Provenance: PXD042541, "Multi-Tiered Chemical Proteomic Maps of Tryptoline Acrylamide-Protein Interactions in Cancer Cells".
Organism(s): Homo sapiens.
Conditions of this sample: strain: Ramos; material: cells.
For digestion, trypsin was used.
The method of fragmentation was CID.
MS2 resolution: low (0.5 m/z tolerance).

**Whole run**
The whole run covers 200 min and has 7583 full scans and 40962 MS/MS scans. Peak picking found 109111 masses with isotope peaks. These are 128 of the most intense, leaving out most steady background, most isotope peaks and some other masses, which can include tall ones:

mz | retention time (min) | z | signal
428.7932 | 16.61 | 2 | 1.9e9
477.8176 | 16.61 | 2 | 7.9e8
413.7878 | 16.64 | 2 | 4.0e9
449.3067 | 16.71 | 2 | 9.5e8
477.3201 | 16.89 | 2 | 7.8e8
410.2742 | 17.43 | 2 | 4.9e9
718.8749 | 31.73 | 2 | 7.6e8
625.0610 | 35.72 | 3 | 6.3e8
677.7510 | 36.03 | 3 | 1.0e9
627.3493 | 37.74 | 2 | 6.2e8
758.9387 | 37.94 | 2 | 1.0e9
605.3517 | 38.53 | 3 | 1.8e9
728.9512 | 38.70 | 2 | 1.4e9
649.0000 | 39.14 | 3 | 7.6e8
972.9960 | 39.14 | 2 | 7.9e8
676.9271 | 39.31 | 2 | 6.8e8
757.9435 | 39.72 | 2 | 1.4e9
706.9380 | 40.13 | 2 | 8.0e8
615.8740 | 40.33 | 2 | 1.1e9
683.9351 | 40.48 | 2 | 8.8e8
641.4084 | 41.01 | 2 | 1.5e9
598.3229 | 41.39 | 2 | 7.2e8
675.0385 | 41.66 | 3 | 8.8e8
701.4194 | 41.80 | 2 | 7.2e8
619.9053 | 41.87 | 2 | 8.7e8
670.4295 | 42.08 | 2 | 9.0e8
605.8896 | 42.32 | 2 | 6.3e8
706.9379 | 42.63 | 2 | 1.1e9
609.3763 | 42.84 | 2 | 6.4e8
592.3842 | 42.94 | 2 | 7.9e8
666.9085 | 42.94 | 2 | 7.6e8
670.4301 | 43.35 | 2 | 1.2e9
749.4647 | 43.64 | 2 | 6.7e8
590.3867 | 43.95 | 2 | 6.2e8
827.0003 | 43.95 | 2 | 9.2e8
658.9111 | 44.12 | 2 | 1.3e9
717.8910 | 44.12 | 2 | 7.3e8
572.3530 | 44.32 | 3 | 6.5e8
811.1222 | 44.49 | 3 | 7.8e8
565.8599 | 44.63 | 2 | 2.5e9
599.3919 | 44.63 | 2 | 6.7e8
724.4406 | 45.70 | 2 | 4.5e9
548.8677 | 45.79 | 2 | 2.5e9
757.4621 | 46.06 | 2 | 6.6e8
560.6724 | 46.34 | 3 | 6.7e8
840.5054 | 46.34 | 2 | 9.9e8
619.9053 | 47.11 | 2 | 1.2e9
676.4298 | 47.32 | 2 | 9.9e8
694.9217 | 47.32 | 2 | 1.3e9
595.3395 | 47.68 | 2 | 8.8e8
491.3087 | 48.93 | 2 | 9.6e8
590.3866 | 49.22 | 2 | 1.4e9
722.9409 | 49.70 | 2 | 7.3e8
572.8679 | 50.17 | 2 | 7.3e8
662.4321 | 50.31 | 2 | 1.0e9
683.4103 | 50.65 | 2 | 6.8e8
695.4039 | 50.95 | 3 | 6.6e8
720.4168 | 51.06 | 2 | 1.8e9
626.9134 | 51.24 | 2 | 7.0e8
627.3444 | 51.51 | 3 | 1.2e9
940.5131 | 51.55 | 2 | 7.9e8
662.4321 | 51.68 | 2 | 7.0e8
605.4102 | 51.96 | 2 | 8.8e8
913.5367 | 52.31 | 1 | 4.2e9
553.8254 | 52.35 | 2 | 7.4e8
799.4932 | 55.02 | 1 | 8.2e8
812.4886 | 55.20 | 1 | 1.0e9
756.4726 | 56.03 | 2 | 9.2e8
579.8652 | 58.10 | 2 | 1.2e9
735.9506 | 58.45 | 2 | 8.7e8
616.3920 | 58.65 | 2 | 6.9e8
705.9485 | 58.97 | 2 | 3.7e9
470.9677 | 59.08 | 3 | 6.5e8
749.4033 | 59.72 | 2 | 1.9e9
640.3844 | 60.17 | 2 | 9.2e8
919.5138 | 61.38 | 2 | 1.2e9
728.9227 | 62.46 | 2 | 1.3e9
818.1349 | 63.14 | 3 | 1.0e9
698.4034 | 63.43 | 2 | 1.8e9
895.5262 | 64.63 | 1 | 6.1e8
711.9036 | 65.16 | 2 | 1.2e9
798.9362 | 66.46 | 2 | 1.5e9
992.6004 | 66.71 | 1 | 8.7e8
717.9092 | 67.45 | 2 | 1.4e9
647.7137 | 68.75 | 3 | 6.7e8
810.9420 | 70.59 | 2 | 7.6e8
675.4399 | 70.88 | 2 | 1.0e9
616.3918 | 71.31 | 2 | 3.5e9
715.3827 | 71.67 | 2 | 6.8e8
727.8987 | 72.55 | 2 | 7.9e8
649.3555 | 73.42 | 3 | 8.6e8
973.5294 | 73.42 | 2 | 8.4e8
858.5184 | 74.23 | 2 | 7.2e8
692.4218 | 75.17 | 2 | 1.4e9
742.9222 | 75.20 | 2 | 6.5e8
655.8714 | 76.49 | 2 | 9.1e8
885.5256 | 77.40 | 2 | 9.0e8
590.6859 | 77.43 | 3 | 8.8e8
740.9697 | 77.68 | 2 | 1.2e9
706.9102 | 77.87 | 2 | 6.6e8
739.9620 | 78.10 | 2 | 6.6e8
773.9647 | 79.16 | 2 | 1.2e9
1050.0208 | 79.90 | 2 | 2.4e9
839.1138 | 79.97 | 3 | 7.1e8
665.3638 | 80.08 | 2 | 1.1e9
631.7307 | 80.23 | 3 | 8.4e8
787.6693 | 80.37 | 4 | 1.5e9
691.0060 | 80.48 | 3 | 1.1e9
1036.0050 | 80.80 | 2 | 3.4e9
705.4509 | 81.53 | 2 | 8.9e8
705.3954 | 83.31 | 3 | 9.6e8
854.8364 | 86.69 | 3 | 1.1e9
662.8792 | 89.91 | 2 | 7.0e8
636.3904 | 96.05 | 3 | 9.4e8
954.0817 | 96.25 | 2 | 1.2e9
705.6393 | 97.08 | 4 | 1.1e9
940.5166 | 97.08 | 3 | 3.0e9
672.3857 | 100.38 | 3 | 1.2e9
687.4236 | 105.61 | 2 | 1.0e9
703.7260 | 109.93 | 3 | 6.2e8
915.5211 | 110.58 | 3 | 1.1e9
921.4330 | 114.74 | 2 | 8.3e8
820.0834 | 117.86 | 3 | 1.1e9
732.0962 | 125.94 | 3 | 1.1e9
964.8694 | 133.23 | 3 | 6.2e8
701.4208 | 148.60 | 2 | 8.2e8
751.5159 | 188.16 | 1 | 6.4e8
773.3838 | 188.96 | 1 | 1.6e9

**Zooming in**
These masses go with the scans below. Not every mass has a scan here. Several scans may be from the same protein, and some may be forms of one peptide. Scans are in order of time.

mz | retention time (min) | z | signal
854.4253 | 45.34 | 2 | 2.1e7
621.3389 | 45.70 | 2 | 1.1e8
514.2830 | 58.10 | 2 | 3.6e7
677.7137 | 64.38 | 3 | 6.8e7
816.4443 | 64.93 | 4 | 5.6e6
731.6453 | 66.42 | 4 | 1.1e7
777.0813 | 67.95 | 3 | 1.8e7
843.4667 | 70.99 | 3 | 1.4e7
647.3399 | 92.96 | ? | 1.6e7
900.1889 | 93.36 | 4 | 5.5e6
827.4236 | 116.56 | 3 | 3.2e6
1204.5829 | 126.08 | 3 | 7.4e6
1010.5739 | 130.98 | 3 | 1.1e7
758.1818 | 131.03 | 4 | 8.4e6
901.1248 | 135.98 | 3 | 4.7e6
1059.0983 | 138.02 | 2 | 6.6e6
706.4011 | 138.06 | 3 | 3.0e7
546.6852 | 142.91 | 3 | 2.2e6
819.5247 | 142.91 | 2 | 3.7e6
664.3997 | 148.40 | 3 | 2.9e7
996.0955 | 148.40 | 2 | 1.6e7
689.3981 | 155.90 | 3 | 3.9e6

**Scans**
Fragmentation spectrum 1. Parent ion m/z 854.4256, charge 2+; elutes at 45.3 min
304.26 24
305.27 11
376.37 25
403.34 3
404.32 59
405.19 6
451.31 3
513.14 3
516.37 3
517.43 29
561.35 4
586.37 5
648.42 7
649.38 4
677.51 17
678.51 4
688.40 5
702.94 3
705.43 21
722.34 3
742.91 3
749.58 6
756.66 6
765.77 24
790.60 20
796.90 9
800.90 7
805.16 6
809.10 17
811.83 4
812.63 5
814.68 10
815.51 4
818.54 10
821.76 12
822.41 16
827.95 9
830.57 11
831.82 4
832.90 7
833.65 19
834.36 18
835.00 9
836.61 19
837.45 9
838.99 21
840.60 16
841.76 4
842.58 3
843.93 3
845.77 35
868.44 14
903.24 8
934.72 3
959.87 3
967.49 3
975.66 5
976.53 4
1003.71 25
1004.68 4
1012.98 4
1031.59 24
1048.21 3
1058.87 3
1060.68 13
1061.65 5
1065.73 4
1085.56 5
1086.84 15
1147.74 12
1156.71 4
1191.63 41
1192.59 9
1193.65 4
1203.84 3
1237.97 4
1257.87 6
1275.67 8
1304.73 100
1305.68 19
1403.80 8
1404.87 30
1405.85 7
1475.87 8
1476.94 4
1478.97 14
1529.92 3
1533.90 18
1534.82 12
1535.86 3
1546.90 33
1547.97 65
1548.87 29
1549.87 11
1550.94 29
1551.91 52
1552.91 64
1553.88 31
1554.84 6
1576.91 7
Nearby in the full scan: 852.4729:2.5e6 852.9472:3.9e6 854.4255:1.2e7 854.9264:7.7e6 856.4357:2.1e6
Fragment annotation:
304.26,y2
561.35,y4
648.42,y5
705.43,y6
868.44,y7
1031.59,y8
516.37,y8^2
1191.63,y9
1304.73,y10
404.32,b1
517.43,b2
677.51,b3
840.60,b4
1003.71,b5
1060.68,b6
1147.74,b7
1275.67,b8
1404.87,b9
1533.90,b10
688.40,y6-NH3
1257.87,b8-H2O
376.37,a1
812.63,a4
975.66,a5
845.77,precursor-H2O^2
405.19,b1 13C
649.38,y5 13C
678.51,b3 13C
841.76,b4 13C
1004.68,b5 13C
1061.65,b6 13C
1192.59,y9 13C
1305.68,y10 13C
1405.85,b9 13C
1534.82,b10 13C
Likeliest peptide: (tmtpro)-VLC(cam)YYGSQEER (99%)
From: SWI/SNF-related matrix-associated actin-dependent regulator of chromatin subfamily A containing DEAD/H box 1 (SMARCAD1, Q9H4L7)

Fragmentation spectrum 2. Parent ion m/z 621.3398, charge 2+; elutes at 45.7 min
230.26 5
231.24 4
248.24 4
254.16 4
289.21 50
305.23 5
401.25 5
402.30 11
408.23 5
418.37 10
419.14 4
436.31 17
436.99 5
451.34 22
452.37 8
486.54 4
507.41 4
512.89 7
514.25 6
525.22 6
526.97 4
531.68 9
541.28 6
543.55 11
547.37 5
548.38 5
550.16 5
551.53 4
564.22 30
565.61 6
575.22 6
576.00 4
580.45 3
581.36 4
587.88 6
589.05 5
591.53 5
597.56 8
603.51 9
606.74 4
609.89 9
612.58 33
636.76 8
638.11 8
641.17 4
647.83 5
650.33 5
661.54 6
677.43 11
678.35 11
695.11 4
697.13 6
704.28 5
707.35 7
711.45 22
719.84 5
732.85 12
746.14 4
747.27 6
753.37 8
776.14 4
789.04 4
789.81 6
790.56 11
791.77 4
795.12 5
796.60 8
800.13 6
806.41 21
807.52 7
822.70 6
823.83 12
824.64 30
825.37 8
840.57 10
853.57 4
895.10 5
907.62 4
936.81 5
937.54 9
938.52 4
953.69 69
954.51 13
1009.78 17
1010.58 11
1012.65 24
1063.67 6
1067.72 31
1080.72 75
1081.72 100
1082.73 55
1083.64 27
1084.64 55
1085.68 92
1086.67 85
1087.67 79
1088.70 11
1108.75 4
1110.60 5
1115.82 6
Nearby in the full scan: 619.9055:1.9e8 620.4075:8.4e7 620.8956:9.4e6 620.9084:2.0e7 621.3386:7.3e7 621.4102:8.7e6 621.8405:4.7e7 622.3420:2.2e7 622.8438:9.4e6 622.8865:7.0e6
Fragment annotation:
402.30,y3
790.56,y6
452.37,b1
711.45,b3
840.57,b4
1067.72,b6
937.54,b5-NH3
612.58,precursor-H2O^2
938.52,b5-NH3 13C
Likeliest peptide: (tmtpro)-FC(cam)VENIR (90%)
From: Sentrin-specific protease 5 (SENP5, Q96HI0)

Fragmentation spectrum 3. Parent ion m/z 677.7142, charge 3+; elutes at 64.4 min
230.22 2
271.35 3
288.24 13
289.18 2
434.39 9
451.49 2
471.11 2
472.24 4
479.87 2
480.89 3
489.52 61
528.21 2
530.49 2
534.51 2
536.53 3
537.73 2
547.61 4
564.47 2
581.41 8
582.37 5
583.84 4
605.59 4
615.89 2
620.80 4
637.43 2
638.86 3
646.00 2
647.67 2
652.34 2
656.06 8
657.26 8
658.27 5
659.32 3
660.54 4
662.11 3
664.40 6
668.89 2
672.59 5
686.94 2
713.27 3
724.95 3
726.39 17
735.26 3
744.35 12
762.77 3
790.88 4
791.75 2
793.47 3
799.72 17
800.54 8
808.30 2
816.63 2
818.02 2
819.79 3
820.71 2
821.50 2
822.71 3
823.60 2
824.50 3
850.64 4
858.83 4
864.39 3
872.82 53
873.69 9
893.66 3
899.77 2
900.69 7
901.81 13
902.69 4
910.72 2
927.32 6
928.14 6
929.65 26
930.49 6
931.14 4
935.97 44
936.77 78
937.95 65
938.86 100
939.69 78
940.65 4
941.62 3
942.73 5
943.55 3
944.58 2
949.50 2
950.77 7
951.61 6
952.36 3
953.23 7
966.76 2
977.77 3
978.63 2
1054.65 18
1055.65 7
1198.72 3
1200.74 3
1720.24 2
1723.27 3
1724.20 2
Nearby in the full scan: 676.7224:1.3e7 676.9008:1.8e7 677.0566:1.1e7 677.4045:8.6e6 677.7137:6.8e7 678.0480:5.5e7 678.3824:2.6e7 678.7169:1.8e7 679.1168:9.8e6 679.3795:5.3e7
Fragment annotation:
288.24,y2
977.77,y5
489.52,y5^2
726.39,y9^2
799.72,y10^2
434.39,b1
581.41,b2
1054.65,b6
744.35,b7^2
872.82,b9^2
660.54,b3-H2O
978.63,y5 13C
1055.65,b6 13C
Likeliest peptide: (tmtpro)-EFPNFDK(tmtpro)QELR (98%)
From: SWI/SNF-related matrix-associated actin-dependent regulator of chromatin subfamily A containing DEAD/H box 1 (SMARCAD1, Q9H4L7)

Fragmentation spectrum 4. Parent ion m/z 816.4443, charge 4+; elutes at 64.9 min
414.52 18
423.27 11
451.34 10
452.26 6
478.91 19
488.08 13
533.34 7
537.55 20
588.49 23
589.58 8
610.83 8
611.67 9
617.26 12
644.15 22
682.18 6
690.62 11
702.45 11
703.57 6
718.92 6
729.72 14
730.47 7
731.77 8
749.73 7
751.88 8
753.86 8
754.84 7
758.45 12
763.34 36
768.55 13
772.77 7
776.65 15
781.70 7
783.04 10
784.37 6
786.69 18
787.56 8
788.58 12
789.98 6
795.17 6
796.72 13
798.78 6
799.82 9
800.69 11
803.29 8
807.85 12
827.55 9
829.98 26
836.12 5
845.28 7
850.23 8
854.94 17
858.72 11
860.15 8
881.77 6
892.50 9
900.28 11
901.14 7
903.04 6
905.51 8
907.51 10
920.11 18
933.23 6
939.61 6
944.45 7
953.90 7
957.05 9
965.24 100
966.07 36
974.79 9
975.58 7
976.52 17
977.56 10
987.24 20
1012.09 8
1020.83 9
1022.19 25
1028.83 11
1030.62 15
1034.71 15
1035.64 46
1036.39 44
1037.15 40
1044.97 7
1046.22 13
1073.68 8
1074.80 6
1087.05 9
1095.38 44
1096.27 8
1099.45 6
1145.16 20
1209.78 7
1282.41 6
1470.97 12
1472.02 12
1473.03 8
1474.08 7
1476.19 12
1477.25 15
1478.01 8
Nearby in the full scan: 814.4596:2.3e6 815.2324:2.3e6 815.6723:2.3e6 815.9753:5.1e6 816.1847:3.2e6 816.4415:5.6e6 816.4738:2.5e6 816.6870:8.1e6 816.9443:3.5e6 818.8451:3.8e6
Fragment annotation: none
Likeliest peptide: unidentified

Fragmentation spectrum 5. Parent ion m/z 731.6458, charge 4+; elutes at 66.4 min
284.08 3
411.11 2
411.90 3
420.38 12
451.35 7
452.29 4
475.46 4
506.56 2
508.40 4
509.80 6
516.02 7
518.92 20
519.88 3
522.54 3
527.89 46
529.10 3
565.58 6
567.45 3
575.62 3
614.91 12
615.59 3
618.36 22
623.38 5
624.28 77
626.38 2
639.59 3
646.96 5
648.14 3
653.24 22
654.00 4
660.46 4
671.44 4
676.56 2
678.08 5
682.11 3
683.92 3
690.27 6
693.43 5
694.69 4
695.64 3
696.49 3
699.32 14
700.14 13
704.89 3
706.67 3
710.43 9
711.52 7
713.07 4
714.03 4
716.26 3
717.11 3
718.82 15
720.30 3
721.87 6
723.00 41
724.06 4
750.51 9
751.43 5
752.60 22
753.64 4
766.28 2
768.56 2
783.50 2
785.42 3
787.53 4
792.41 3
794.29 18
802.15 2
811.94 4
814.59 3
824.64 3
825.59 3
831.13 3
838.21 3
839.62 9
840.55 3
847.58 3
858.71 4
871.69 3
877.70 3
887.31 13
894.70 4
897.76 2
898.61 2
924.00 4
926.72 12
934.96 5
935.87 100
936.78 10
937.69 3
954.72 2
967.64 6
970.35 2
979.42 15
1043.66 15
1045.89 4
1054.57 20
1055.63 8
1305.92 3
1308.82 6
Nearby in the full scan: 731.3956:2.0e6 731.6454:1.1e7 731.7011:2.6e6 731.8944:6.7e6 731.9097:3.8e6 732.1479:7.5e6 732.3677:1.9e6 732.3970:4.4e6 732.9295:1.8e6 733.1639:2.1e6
Fragment annotation:
614.91,y8^2
750.51,y11^2
794.29,y12^2
887.31,y14^2
935.87,y15^2
624.28,y15^3
979.42,y16^2
653.24,y16^3
623.38,b3
752.60,b4
839.62,b5
420.38,b5^2
967.64,b6
1054.57,b7
527.89,b7^2
926.72,y15-H2O^2
618.36,y15-H2O^3
753.64,b4 13C
840.55,b5 13C
1055.63,b7 13C
Likeliest peptide: (tmtpro)-FNGESQSPGESGTIVVTLNNHK(tmtpro) (99%)
From: Sentrin-specific protease 5 (SENP5, Q96HI0)

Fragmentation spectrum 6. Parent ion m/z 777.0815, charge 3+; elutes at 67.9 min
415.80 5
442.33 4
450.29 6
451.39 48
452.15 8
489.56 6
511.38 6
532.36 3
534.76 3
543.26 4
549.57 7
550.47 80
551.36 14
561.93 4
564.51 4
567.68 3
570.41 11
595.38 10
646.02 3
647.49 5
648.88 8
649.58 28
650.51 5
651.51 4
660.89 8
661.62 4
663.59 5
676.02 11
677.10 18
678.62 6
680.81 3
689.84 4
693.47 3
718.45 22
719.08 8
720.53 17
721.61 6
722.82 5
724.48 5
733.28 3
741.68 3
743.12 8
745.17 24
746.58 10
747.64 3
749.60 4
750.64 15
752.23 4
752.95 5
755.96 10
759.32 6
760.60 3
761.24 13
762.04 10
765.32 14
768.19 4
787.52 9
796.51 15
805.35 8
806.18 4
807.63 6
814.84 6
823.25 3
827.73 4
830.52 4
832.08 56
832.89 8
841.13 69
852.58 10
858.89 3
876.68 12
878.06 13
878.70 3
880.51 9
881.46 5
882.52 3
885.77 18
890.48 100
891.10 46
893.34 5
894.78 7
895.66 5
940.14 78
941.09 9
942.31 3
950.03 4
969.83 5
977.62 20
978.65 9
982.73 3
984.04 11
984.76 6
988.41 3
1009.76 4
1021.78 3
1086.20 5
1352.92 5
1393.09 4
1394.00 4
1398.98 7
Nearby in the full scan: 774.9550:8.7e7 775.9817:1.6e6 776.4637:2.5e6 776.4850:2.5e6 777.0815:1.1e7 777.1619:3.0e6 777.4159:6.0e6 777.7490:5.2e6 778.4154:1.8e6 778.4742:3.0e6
Fragment annotation:
451.39,y1
550.47,y2
649.58,y3
720.53,y4
807.63,y5
1009.76,y7
1352.92,y10
677.10,y10^2
750.64,y11^2
832.08,y12^2
880.51,y13^2
442.33,b1
570.41,b2
830.52,b4
977.62,b5
595.38,b7^2
660.89,b8^2
718.45,b9^2
841.13,b12^2
890.48,b13^2
940.14,b14^2
876.68,y6-H2O
796.51,b11-H2O^2
551.36,y2 13C
721.61,y4 13C
978.65,b5 13C
Likeliest peptide: (tmtpro)-HQPYFPDMDSSAVVK(tmtpro) (99%)
From: Sentrin-specific protease 5 (SENP5, Q96HI0)

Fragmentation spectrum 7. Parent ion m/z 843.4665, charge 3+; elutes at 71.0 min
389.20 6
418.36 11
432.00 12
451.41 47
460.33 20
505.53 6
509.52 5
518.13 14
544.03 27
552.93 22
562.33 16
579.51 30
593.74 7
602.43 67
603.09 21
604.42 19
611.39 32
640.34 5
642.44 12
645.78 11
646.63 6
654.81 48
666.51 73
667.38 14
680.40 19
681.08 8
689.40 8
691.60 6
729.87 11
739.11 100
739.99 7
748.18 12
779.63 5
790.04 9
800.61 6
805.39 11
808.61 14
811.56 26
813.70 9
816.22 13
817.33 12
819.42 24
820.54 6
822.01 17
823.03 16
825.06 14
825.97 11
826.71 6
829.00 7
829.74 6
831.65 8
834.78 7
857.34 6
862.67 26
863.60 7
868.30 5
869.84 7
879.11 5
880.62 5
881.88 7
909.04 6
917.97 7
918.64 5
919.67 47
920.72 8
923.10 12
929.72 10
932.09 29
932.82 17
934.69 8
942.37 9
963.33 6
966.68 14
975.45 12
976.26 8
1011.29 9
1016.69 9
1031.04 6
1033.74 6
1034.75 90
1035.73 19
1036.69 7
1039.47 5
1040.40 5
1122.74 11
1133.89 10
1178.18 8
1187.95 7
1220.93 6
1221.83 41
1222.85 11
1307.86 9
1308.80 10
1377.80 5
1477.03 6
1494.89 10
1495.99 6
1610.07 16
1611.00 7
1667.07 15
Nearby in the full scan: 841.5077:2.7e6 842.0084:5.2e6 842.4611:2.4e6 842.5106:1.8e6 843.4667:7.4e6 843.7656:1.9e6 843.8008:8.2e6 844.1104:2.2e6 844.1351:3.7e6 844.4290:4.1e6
Fragment annotation:
451.41,y1
579.51,y2
666.51,y3
862.67,y5
432.00,y5^2
919.67,y6
1034.75,y7
518.13,y7^2
1133.89,y8
1220.93,y9
1307.86,y10
963.33,y17^2
418.36,b1
505.53,b2
604.42,b3
691.60,b4
934.69,b7
1122.74,b9
1221.83,b10
611.39,b10^2
1308.80,b11
1494.89,b13
748.18,b13^2
1610.07,b14
805.39,b14^2
1667.07,b15
932.09,b17^2
1016.69,y7-H2O
602.43,b10-H2O^2
1377.80,b12-H2O
739.11,b13-H2O^2
825.06,b15-H2O^2
923.10,b17-H2O^2
966.68,b18-H2O^2
654.81,y10^2 or b11^2
667.38,y3 13C
863.60,y5 13C
920.72,y6 13C
1222.85,b10 13C
1495.99,b13 13C
1611.00,b14 13C
Likeliest peptide: (tmtpro)-LSVSGADTSVSSVDGPVSQK(tmtpro) (99%)
From: Sentrin-specific protease 5 (SENP5, Q96HI0)

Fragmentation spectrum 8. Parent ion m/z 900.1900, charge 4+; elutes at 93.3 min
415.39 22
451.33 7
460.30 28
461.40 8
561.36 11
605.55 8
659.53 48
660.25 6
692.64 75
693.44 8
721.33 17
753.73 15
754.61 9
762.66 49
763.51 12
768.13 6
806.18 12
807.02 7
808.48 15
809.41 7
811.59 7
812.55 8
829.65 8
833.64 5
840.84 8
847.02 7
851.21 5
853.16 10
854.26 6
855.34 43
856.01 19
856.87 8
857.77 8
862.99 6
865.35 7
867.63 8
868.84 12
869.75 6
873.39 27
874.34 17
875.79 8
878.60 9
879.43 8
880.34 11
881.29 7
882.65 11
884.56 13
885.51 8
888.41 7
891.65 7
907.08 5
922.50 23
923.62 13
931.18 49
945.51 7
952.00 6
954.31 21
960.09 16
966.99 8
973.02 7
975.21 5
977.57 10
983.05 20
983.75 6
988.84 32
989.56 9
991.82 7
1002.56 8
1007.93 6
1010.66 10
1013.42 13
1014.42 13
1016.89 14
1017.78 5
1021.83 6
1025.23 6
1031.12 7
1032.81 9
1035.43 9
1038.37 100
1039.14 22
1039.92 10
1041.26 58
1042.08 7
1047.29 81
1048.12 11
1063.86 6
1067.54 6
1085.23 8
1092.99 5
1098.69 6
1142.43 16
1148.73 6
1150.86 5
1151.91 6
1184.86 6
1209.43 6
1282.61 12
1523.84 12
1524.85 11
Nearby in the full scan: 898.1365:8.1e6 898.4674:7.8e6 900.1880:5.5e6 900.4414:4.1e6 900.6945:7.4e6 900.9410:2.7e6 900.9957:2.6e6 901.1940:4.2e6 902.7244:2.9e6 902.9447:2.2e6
Fragment annotation:
460.30,y4
561.36,y5
721.33,y6
808.48,y7
922.50,y8
1035.43,y9
1523.84,y13
762.66,y13^2
829.65,b4
415.39,b4^2
1063.86,b6
907.08,b13^2
988.84,b14^2
659.53,b14^3
1038.37,b15^2
692.64,b15^3
1282.61,b19^2
855.34,b19^3
931.18,b21^3
960.09,b22^3
1013.42,b23^3
1047.29,b24^3
811.59,b4-H2O
809.41,y7 13C
923.62,y8 13C
1524.85,y13 13C
Likeliest peptide: (tmtpro)-RRPDHPDFDASTLYVPEDFLNSC(cam)TPGMR (99%)
From: DNA mismatch repair protein Msh6 (MSH6, P52701)

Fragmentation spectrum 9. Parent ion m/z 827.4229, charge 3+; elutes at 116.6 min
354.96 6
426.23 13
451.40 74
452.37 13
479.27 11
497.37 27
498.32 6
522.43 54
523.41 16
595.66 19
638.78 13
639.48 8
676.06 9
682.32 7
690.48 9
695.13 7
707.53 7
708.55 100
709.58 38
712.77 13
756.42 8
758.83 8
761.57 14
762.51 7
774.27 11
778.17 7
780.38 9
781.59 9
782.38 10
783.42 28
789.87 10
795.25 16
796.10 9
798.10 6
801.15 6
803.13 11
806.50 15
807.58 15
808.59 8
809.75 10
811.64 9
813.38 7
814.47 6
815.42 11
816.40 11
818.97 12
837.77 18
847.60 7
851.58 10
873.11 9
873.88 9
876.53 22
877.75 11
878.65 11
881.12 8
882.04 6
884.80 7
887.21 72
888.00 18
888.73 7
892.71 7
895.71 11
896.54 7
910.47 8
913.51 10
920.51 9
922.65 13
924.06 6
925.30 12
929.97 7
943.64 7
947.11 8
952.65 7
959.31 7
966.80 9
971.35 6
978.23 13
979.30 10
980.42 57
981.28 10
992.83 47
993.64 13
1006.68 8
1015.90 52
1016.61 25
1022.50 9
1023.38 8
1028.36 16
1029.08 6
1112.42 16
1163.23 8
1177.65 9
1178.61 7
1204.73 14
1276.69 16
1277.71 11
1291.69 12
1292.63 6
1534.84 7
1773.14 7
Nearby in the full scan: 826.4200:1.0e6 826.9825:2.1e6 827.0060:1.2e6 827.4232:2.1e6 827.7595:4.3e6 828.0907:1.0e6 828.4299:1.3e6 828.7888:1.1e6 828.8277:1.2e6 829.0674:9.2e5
Fragment annotation:
451.40,y1
522.43,y2
708.55,y3
354.96,y3^2
807.58,y4
595.66,y8^2
1276.69,y9
712.77,y10^2
992.83,y15^2
1028.36,y16^2
1112.42,y18^2
426.23,b5
497.37,b6
782.38,b9
1204.73,b12
1291.69,b13
695.13,b14^2
837.77,b17^2
887.21,b18^2
980.42,b19^2
1015.90,b20^2
690.48,y3-H2O
479.27,b6-H2O
1006.68,b20-H2O^2
452.37,y1 13C
498.32,b6 13C
523.41,y2 13C
709.58,y3 13C
808.59,y4 13C
1277.71,y9 13C
1292.63,b13 13C
Likeliest peptide: SVAPAAPTSC(cam)DFSPGDLVWAK(tmtpro) (99%)
From: DNA mismatch repair protein Msh6 (MSH6, P52701)

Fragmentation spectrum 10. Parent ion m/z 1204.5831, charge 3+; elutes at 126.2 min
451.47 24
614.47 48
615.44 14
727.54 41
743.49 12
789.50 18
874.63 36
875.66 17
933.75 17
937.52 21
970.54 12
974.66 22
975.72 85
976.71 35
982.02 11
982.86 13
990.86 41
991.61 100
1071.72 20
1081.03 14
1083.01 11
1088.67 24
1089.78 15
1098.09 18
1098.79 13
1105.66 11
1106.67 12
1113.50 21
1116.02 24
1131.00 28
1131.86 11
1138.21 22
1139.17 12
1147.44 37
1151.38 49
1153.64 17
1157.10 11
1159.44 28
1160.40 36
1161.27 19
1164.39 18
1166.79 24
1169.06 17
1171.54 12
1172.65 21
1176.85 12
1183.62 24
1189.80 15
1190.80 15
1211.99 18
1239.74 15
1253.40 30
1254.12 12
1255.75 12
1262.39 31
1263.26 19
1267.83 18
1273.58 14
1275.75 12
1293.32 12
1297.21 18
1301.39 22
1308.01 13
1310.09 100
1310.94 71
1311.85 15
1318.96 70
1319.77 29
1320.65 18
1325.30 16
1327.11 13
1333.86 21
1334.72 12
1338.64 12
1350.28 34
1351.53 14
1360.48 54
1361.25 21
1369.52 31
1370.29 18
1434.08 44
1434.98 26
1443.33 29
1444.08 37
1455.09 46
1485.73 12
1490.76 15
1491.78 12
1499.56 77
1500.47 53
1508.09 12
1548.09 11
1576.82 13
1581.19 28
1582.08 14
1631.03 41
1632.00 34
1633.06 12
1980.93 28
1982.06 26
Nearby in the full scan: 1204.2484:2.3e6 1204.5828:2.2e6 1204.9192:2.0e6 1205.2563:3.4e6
Fragment annotation:
451.47,y1
614.47,y2
727.54,y3
874.63,y4
975.72,y5
1088.67,y6
1189.80,y7
1631.03,y11
743.49,b4
974.66,b6
1105.66,b7
1333.86,b9
789.50,b11^2
991.61,b14^2
1147.44,b17^2
1211.99,b18^2
1262.39,b19^2
1369.52,b21^2
1443.33,b22^2
1499.56,b23^2
1581.19,b24^2
1071.72,y6-NH3
1490.76,b23-H2O^2
615.44,y2 13C
875.66,y4 13C
976.71,y5 13C
1089.78,y6 13C
1334.72,b9 13C
1632.00,y11 13C
Likeliest peptide: (tmtpro)-LGHMAC(cam)MVEN(deam)EC(cam)EDPSQETITFLYK(tmtpro) (65%); or (tmtpro)-LGHMAC(cam)MVENEC(cam)EDPSQ(deam)ETITFLYK(tmtpro) (25%)
The doubt is over which residue is modified.
From: DNA mismatch repair protein Msh6 (MSH6, P52701)

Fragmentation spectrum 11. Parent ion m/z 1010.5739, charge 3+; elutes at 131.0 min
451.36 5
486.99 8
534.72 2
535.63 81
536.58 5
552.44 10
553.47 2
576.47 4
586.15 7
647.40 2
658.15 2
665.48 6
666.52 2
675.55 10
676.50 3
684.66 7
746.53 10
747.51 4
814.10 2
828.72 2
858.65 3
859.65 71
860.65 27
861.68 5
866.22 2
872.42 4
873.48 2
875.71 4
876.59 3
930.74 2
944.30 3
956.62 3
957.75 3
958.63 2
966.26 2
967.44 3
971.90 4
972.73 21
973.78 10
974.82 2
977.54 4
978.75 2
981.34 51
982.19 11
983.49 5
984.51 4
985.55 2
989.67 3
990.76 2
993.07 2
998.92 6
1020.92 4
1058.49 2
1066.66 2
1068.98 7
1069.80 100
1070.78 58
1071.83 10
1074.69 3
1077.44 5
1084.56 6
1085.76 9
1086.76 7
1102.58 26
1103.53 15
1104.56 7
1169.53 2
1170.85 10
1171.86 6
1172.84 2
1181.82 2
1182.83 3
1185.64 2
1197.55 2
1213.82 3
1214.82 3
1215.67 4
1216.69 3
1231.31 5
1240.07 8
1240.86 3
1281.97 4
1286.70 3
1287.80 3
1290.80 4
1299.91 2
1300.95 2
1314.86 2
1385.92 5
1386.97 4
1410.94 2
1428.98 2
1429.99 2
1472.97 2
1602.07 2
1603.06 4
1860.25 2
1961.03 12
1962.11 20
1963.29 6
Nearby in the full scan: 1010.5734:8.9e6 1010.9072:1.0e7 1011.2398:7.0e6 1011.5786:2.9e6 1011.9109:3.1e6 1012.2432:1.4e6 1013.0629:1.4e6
Fragment annotation:
451.36,y1
552.44,y2
665.48,y3
875.71,y5
972.73,y6
486.99,y6^2
1069.80,y7
535.63,y7^2
1170.85,y8
1299.91,y9
1428.98,y10
576.47,b3
675.55,b4
746.53,b5
859.65,b6
956.62,b7
1085.76,b8
1213.82,b9
1314.86,b10
1385.92,b11
1472.97,b12
1602.07,b13
930.74,b15^2
1961.03,b16
981.34,b16^2
1240.07,b21^2
553.47,y2 13C
666.52,y3 13C
676.50,b4 13C
747.51,b5 13C
860.65,b6 13C
876.59,y5 13C
973.78,y6 13C
1070.78,y7 13C
1086.76,b8 13C
1171.86,y8 13C
1300.95,y9 13C
1386.97,b11 13C
1429.99,y10 13C
Likeliest peptide: (tmtpro)-ASLVALPEQTASEEETPPPLLTK(tmtpro) (99%)
From: Apoptotic chromatin condensation inducer in the nucleus (ACIN1, Q9UKV3)

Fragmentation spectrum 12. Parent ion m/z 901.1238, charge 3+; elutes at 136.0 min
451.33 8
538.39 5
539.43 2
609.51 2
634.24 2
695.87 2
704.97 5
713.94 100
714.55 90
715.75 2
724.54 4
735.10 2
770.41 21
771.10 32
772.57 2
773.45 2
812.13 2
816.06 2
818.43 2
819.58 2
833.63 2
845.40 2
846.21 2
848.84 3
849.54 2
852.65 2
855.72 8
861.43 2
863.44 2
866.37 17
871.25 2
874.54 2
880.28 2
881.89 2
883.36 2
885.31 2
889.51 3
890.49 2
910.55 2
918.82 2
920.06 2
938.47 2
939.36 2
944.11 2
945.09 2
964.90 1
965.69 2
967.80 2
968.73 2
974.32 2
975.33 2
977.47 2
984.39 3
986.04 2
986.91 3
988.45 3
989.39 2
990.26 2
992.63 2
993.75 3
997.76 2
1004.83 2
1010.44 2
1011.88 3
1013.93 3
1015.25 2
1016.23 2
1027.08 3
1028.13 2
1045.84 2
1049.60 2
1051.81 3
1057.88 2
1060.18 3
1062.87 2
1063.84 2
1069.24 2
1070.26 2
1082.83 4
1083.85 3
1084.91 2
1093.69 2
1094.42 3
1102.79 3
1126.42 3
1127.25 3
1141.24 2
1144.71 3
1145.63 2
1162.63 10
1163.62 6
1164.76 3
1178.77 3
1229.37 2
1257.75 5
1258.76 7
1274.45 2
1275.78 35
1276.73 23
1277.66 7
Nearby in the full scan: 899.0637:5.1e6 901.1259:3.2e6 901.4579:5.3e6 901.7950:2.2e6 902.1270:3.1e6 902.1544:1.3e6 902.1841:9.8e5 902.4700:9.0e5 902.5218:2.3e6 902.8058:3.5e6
Fragment annotation:
451.33,y1
538.39,y2
609.51,y3
724.54,y4
713.94,y10^2
770.41,y11^2
855.72,y13^2
863.44,b8
992.63,b9
1162.63,b11
1275.78,b12
539.43,y2 13C
1163.62,b11 13C
1276.73,b12 13C
Likeliest peptide: SSLSC(cam)SLQEGLIPGSQFWDASK(tmtpro) (99%)
From: DNA mismatch repair protein Msh6 (MSH6, P52701)

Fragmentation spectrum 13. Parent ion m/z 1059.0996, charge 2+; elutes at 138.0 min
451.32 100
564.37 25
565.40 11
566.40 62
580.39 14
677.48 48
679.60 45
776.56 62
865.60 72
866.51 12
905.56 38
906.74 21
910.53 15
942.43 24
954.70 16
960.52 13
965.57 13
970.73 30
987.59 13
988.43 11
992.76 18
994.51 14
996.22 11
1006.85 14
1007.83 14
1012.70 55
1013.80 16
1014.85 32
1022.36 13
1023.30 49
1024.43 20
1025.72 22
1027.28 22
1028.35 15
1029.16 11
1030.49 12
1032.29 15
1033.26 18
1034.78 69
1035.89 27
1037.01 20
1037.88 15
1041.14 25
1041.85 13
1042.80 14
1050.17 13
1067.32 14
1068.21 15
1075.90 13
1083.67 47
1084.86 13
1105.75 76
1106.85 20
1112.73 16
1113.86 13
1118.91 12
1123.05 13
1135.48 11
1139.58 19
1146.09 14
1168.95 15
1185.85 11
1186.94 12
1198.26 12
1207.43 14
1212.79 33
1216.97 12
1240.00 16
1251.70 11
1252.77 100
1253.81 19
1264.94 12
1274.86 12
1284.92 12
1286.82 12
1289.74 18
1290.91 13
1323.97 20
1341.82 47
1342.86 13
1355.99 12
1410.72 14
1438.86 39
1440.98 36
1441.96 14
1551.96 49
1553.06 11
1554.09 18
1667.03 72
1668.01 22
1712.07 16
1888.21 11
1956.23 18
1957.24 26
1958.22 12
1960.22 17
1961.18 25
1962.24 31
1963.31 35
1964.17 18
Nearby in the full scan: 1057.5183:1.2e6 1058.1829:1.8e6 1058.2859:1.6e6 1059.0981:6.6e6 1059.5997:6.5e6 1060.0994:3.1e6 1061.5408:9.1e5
Fragment annotation:
451.32,y1
566.40,y2
679.60,y3
865.60,y4
1012.70,y5
1083.67,y6
1212.79,y7
1341.82,y8
1440.98,y9
1554.09,y10
1712.07,y12
564.37,b3
677.48,b4
776.56,b5
905.56,b6
1034.78,b7
1105.75,b8
1252.77,b9
1438.86,b10
1551.96,b11
1667.03,b12
1050.17,precursor-H2O^2
565.40,b3 13C
866.51,y4 13C
906.74,b6 13C
1013.80,y5 13C
1035.89,b7 13C
1084.86,y6 13C
1106.85,b8 13C
1253.81,b9 13C
1342.86,y8 13C
1441.96,y9 13C
1553.06,b11 13C
1668.01,b12 13C
Likeliest peptide: (tmtpro)-TGTLVEEAFWIDK(tmtpro) (99%)
From: Apoptotic chromatin condensation inducer in the nucleus (ACIN1, Q9UKV3)

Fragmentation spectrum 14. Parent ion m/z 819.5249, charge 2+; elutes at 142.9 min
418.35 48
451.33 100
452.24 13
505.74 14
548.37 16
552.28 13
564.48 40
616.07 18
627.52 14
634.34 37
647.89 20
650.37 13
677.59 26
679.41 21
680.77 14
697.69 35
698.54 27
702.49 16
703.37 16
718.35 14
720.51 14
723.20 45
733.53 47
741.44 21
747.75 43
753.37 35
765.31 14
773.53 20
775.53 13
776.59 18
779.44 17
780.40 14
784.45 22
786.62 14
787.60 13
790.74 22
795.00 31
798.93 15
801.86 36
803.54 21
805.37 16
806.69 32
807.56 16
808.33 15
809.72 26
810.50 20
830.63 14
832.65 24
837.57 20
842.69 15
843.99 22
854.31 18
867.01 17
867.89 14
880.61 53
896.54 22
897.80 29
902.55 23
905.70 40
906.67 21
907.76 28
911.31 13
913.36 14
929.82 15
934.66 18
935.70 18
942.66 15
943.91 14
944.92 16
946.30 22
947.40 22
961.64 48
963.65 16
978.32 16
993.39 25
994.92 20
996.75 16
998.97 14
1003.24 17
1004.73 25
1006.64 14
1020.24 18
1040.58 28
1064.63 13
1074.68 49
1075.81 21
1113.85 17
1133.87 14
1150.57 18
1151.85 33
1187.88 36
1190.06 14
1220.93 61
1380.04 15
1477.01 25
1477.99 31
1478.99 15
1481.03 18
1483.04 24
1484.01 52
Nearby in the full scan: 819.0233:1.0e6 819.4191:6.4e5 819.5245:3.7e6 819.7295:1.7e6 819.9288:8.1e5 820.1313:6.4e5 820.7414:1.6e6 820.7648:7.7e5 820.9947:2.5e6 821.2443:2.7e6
Fragment annotation:
451.33,y1
564.48,y2
677.59,y3
806.69,y4
905.70,y5
1004.73,y6
1133.87,y7
1220.93,y8
418.35,b1
634.34,b3
733.53,b4
832.65,b5
961.64,b6
1074.68,b7
1187.88,b8
452.24,y1 13C
807.56,y4 13C
906.67,y5 13C
1075.81,b7 13C
Likeliest peptide: (tmtpro)-ISEVVELLK(tmtpro) (99%)
From: DNA mismatch repair protein Msh6 (MSH6, P52701)

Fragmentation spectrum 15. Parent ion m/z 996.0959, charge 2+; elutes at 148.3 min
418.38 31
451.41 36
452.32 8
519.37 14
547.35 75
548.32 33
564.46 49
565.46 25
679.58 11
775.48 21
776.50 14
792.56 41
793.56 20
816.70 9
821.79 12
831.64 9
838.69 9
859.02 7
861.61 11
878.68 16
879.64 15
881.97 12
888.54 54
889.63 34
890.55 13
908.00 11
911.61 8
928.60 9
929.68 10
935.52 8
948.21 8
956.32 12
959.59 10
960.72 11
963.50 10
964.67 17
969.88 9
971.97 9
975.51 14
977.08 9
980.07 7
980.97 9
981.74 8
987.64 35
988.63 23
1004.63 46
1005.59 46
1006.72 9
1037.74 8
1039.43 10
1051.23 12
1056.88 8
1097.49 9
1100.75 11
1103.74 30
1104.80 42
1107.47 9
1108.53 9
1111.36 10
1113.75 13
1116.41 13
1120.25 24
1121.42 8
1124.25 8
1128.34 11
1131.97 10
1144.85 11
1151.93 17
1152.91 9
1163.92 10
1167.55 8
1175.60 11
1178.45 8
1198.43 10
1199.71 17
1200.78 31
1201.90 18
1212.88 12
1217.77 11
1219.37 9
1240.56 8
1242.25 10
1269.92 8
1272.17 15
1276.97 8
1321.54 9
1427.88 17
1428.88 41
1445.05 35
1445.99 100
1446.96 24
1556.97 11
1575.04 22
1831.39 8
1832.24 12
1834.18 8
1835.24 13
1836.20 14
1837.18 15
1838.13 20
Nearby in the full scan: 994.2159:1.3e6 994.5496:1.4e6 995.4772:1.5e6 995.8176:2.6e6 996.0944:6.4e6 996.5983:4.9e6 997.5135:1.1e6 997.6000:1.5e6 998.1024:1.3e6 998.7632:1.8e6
Fragment annotation:
451.41,y1
564.46,y2
679.58,y3
792.56,y4
1004.63,y6
1103.74,y7
1445.05,y10
418.38,b1
547.35,b2
775.48,b4
888.54,b5
1199.71,b8
519.37,a2
959.59,a6
1427.88,b10 or y10-NH3
452.32,y1 13C
548.32,b2 13C
793.56,y4 13C
889.63,b5 13C
Likeliest peptide: (tmtpro)-LEPMIVPDLDLK(tmtpro) (99%)
From: SEC23-interacting protein (SEC23IP, Q9Y6Y8)

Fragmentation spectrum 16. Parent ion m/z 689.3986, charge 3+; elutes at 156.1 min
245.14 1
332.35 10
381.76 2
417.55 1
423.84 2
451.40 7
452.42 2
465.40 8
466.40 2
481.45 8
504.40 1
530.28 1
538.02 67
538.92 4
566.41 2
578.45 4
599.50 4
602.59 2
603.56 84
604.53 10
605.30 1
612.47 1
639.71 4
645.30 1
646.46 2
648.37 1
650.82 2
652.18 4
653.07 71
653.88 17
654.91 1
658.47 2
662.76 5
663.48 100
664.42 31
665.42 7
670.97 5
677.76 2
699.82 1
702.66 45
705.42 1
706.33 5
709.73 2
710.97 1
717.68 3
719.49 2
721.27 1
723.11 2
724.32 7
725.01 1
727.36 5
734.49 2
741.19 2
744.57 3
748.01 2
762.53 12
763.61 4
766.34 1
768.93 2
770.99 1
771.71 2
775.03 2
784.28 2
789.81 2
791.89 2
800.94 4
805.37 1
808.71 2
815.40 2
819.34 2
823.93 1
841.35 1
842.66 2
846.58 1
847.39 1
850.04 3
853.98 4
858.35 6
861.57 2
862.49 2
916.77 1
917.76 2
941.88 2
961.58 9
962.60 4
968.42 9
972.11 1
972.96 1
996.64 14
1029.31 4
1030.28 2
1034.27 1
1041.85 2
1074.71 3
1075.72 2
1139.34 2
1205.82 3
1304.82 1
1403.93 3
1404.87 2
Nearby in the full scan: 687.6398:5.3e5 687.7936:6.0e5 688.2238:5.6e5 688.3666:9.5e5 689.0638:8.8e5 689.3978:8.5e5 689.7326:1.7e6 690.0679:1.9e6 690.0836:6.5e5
Fragment annotation:
451.40,y1
663.48,y3
332.35,y3^2
762.53,y4
861.57,y5
961.58,b6
481.45,b6^2
1074.71,b7
538.02,b7^2
1205.82,b8
603.56,b8^2
653.07,b9^2
1403.93,b10
702.66,b10^2
646.46,y3-NH3
744.57,y4-H2O
452.42,y1 13C
664.42,y3 13C
763.61,y4 13C
962.60,b6 13C
1404.87,b10 13C
Likeliest peptide: (tmtpro)-LDAIEDLMVVPDK(tmtpro) (99%)
From: DNA mismatch repair protein Msh6 (MSH6, P52701)

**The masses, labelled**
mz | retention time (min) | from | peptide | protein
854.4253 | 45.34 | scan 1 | (tmtpro)-VLC(cam)YYGSQEER | SMARCAD1
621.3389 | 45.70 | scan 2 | (tmtpro)-FC(cam)VENIR | SENP5
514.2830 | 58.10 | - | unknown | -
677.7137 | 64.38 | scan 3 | (tmtpro)-EFPNFDK(tmtpro)QELR | SMARCAD1
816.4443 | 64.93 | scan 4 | unknown | -
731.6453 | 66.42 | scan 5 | (tmtpro)-FNGESQSPGESGTIVVTLNNHK(tmtpro) | SENP5
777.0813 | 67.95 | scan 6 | (tmtpro)-HQPYFPDMDSSAVVK(tmtpro) | SENP5
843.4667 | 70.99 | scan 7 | (tmtpro)-LSVSGADTSVSSVDGPVSQK(tmtpro) | SENP5
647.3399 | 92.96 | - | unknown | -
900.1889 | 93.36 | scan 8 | (tmtpro)-RRPDHPDFDASTLYVPEDFLNSC(cam)TPGMR | MSH6
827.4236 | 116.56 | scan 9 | SVAPAAPTSC(cam)DFSPGDLVWAK(tmtpro) | MSH6
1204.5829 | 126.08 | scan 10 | (tmtpro)-LGHMAC(cam)MVEN(deam)EC(cam)EDPSQETITFLYK(tmtpro) (site uncertain) | MSH6
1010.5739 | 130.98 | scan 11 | (tmtpro)-ASLVALPEQTASEEETPPPLLTK(tmtpro) | ACIN1
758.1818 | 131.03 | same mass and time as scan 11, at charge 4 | (tmtpro)-ASLVALPEQTASEEETPPPLLTK(tmtpro) | ACIN1
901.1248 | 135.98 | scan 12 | SSLSC(cam)SLQEGLIPGSQFWDASK(tmtpro) | MSH6
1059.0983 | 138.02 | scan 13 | (tmtpro)-TGTLVEEAFWIDK(tmtpro) | ACIN1
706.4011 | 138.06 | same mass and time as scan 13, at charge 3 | (tmtpro)-TGTLVEEAFWIDK(tmtpro) | ACIN1
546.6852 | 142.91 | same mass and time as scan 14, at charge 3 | (tmtpro)-ISEVVELLK(tmtpro) | MSH6
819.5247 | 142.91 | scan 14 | (tmtpro)-ISEVVELLK(tmtpro) | MSH6
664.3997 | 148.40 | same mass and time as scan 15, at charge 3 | (tmtpro)-LEPMIVPDLDLK(tmtpro) | SEC23IP
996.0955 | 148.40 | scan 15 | (tmtpro)-LEPMIVPDLDLK(tmtpro) | SEC23IP
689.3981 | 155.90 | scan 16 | (tmtpro)-LDAIEDLMVVPDK(tmtpro) | MSH6

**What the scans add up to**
- Scans 1 and 3: 2 peptides of SWI/SNF-related matrix-associated actin-dependent regulator of chromatin subfamily A containing DEAD/H box 1 (SMARCAD1, Q9H4L7). These scans cover residues 262-272 and 573-583 of its 1026 residues.
- Scans 2, 5, 6 and 7: 4 peptides of Sentrin-specific protease 5 (SENP5, Q96HI0). These scans cover residues 170-191, 303-317, 413-432 and 671-677 of its 755 residues.
- Scans 8, 9, 10, 12, 14 and 16: 6 peptides of DNA mismatch repair protein Msh6 (MSH6, P52701). These scans cover residues 79-99, 384-411, 611-632, 792-813 and 1264-1288 of its 1360 residues.
- Scans 11 and 13: 2 peptides of Apoptotic chromatin condensation inducer in the nucleus (ACIN1, Q9UKV3). These scans cover residues 399-421 and 1035-1047 of its 1341 residues.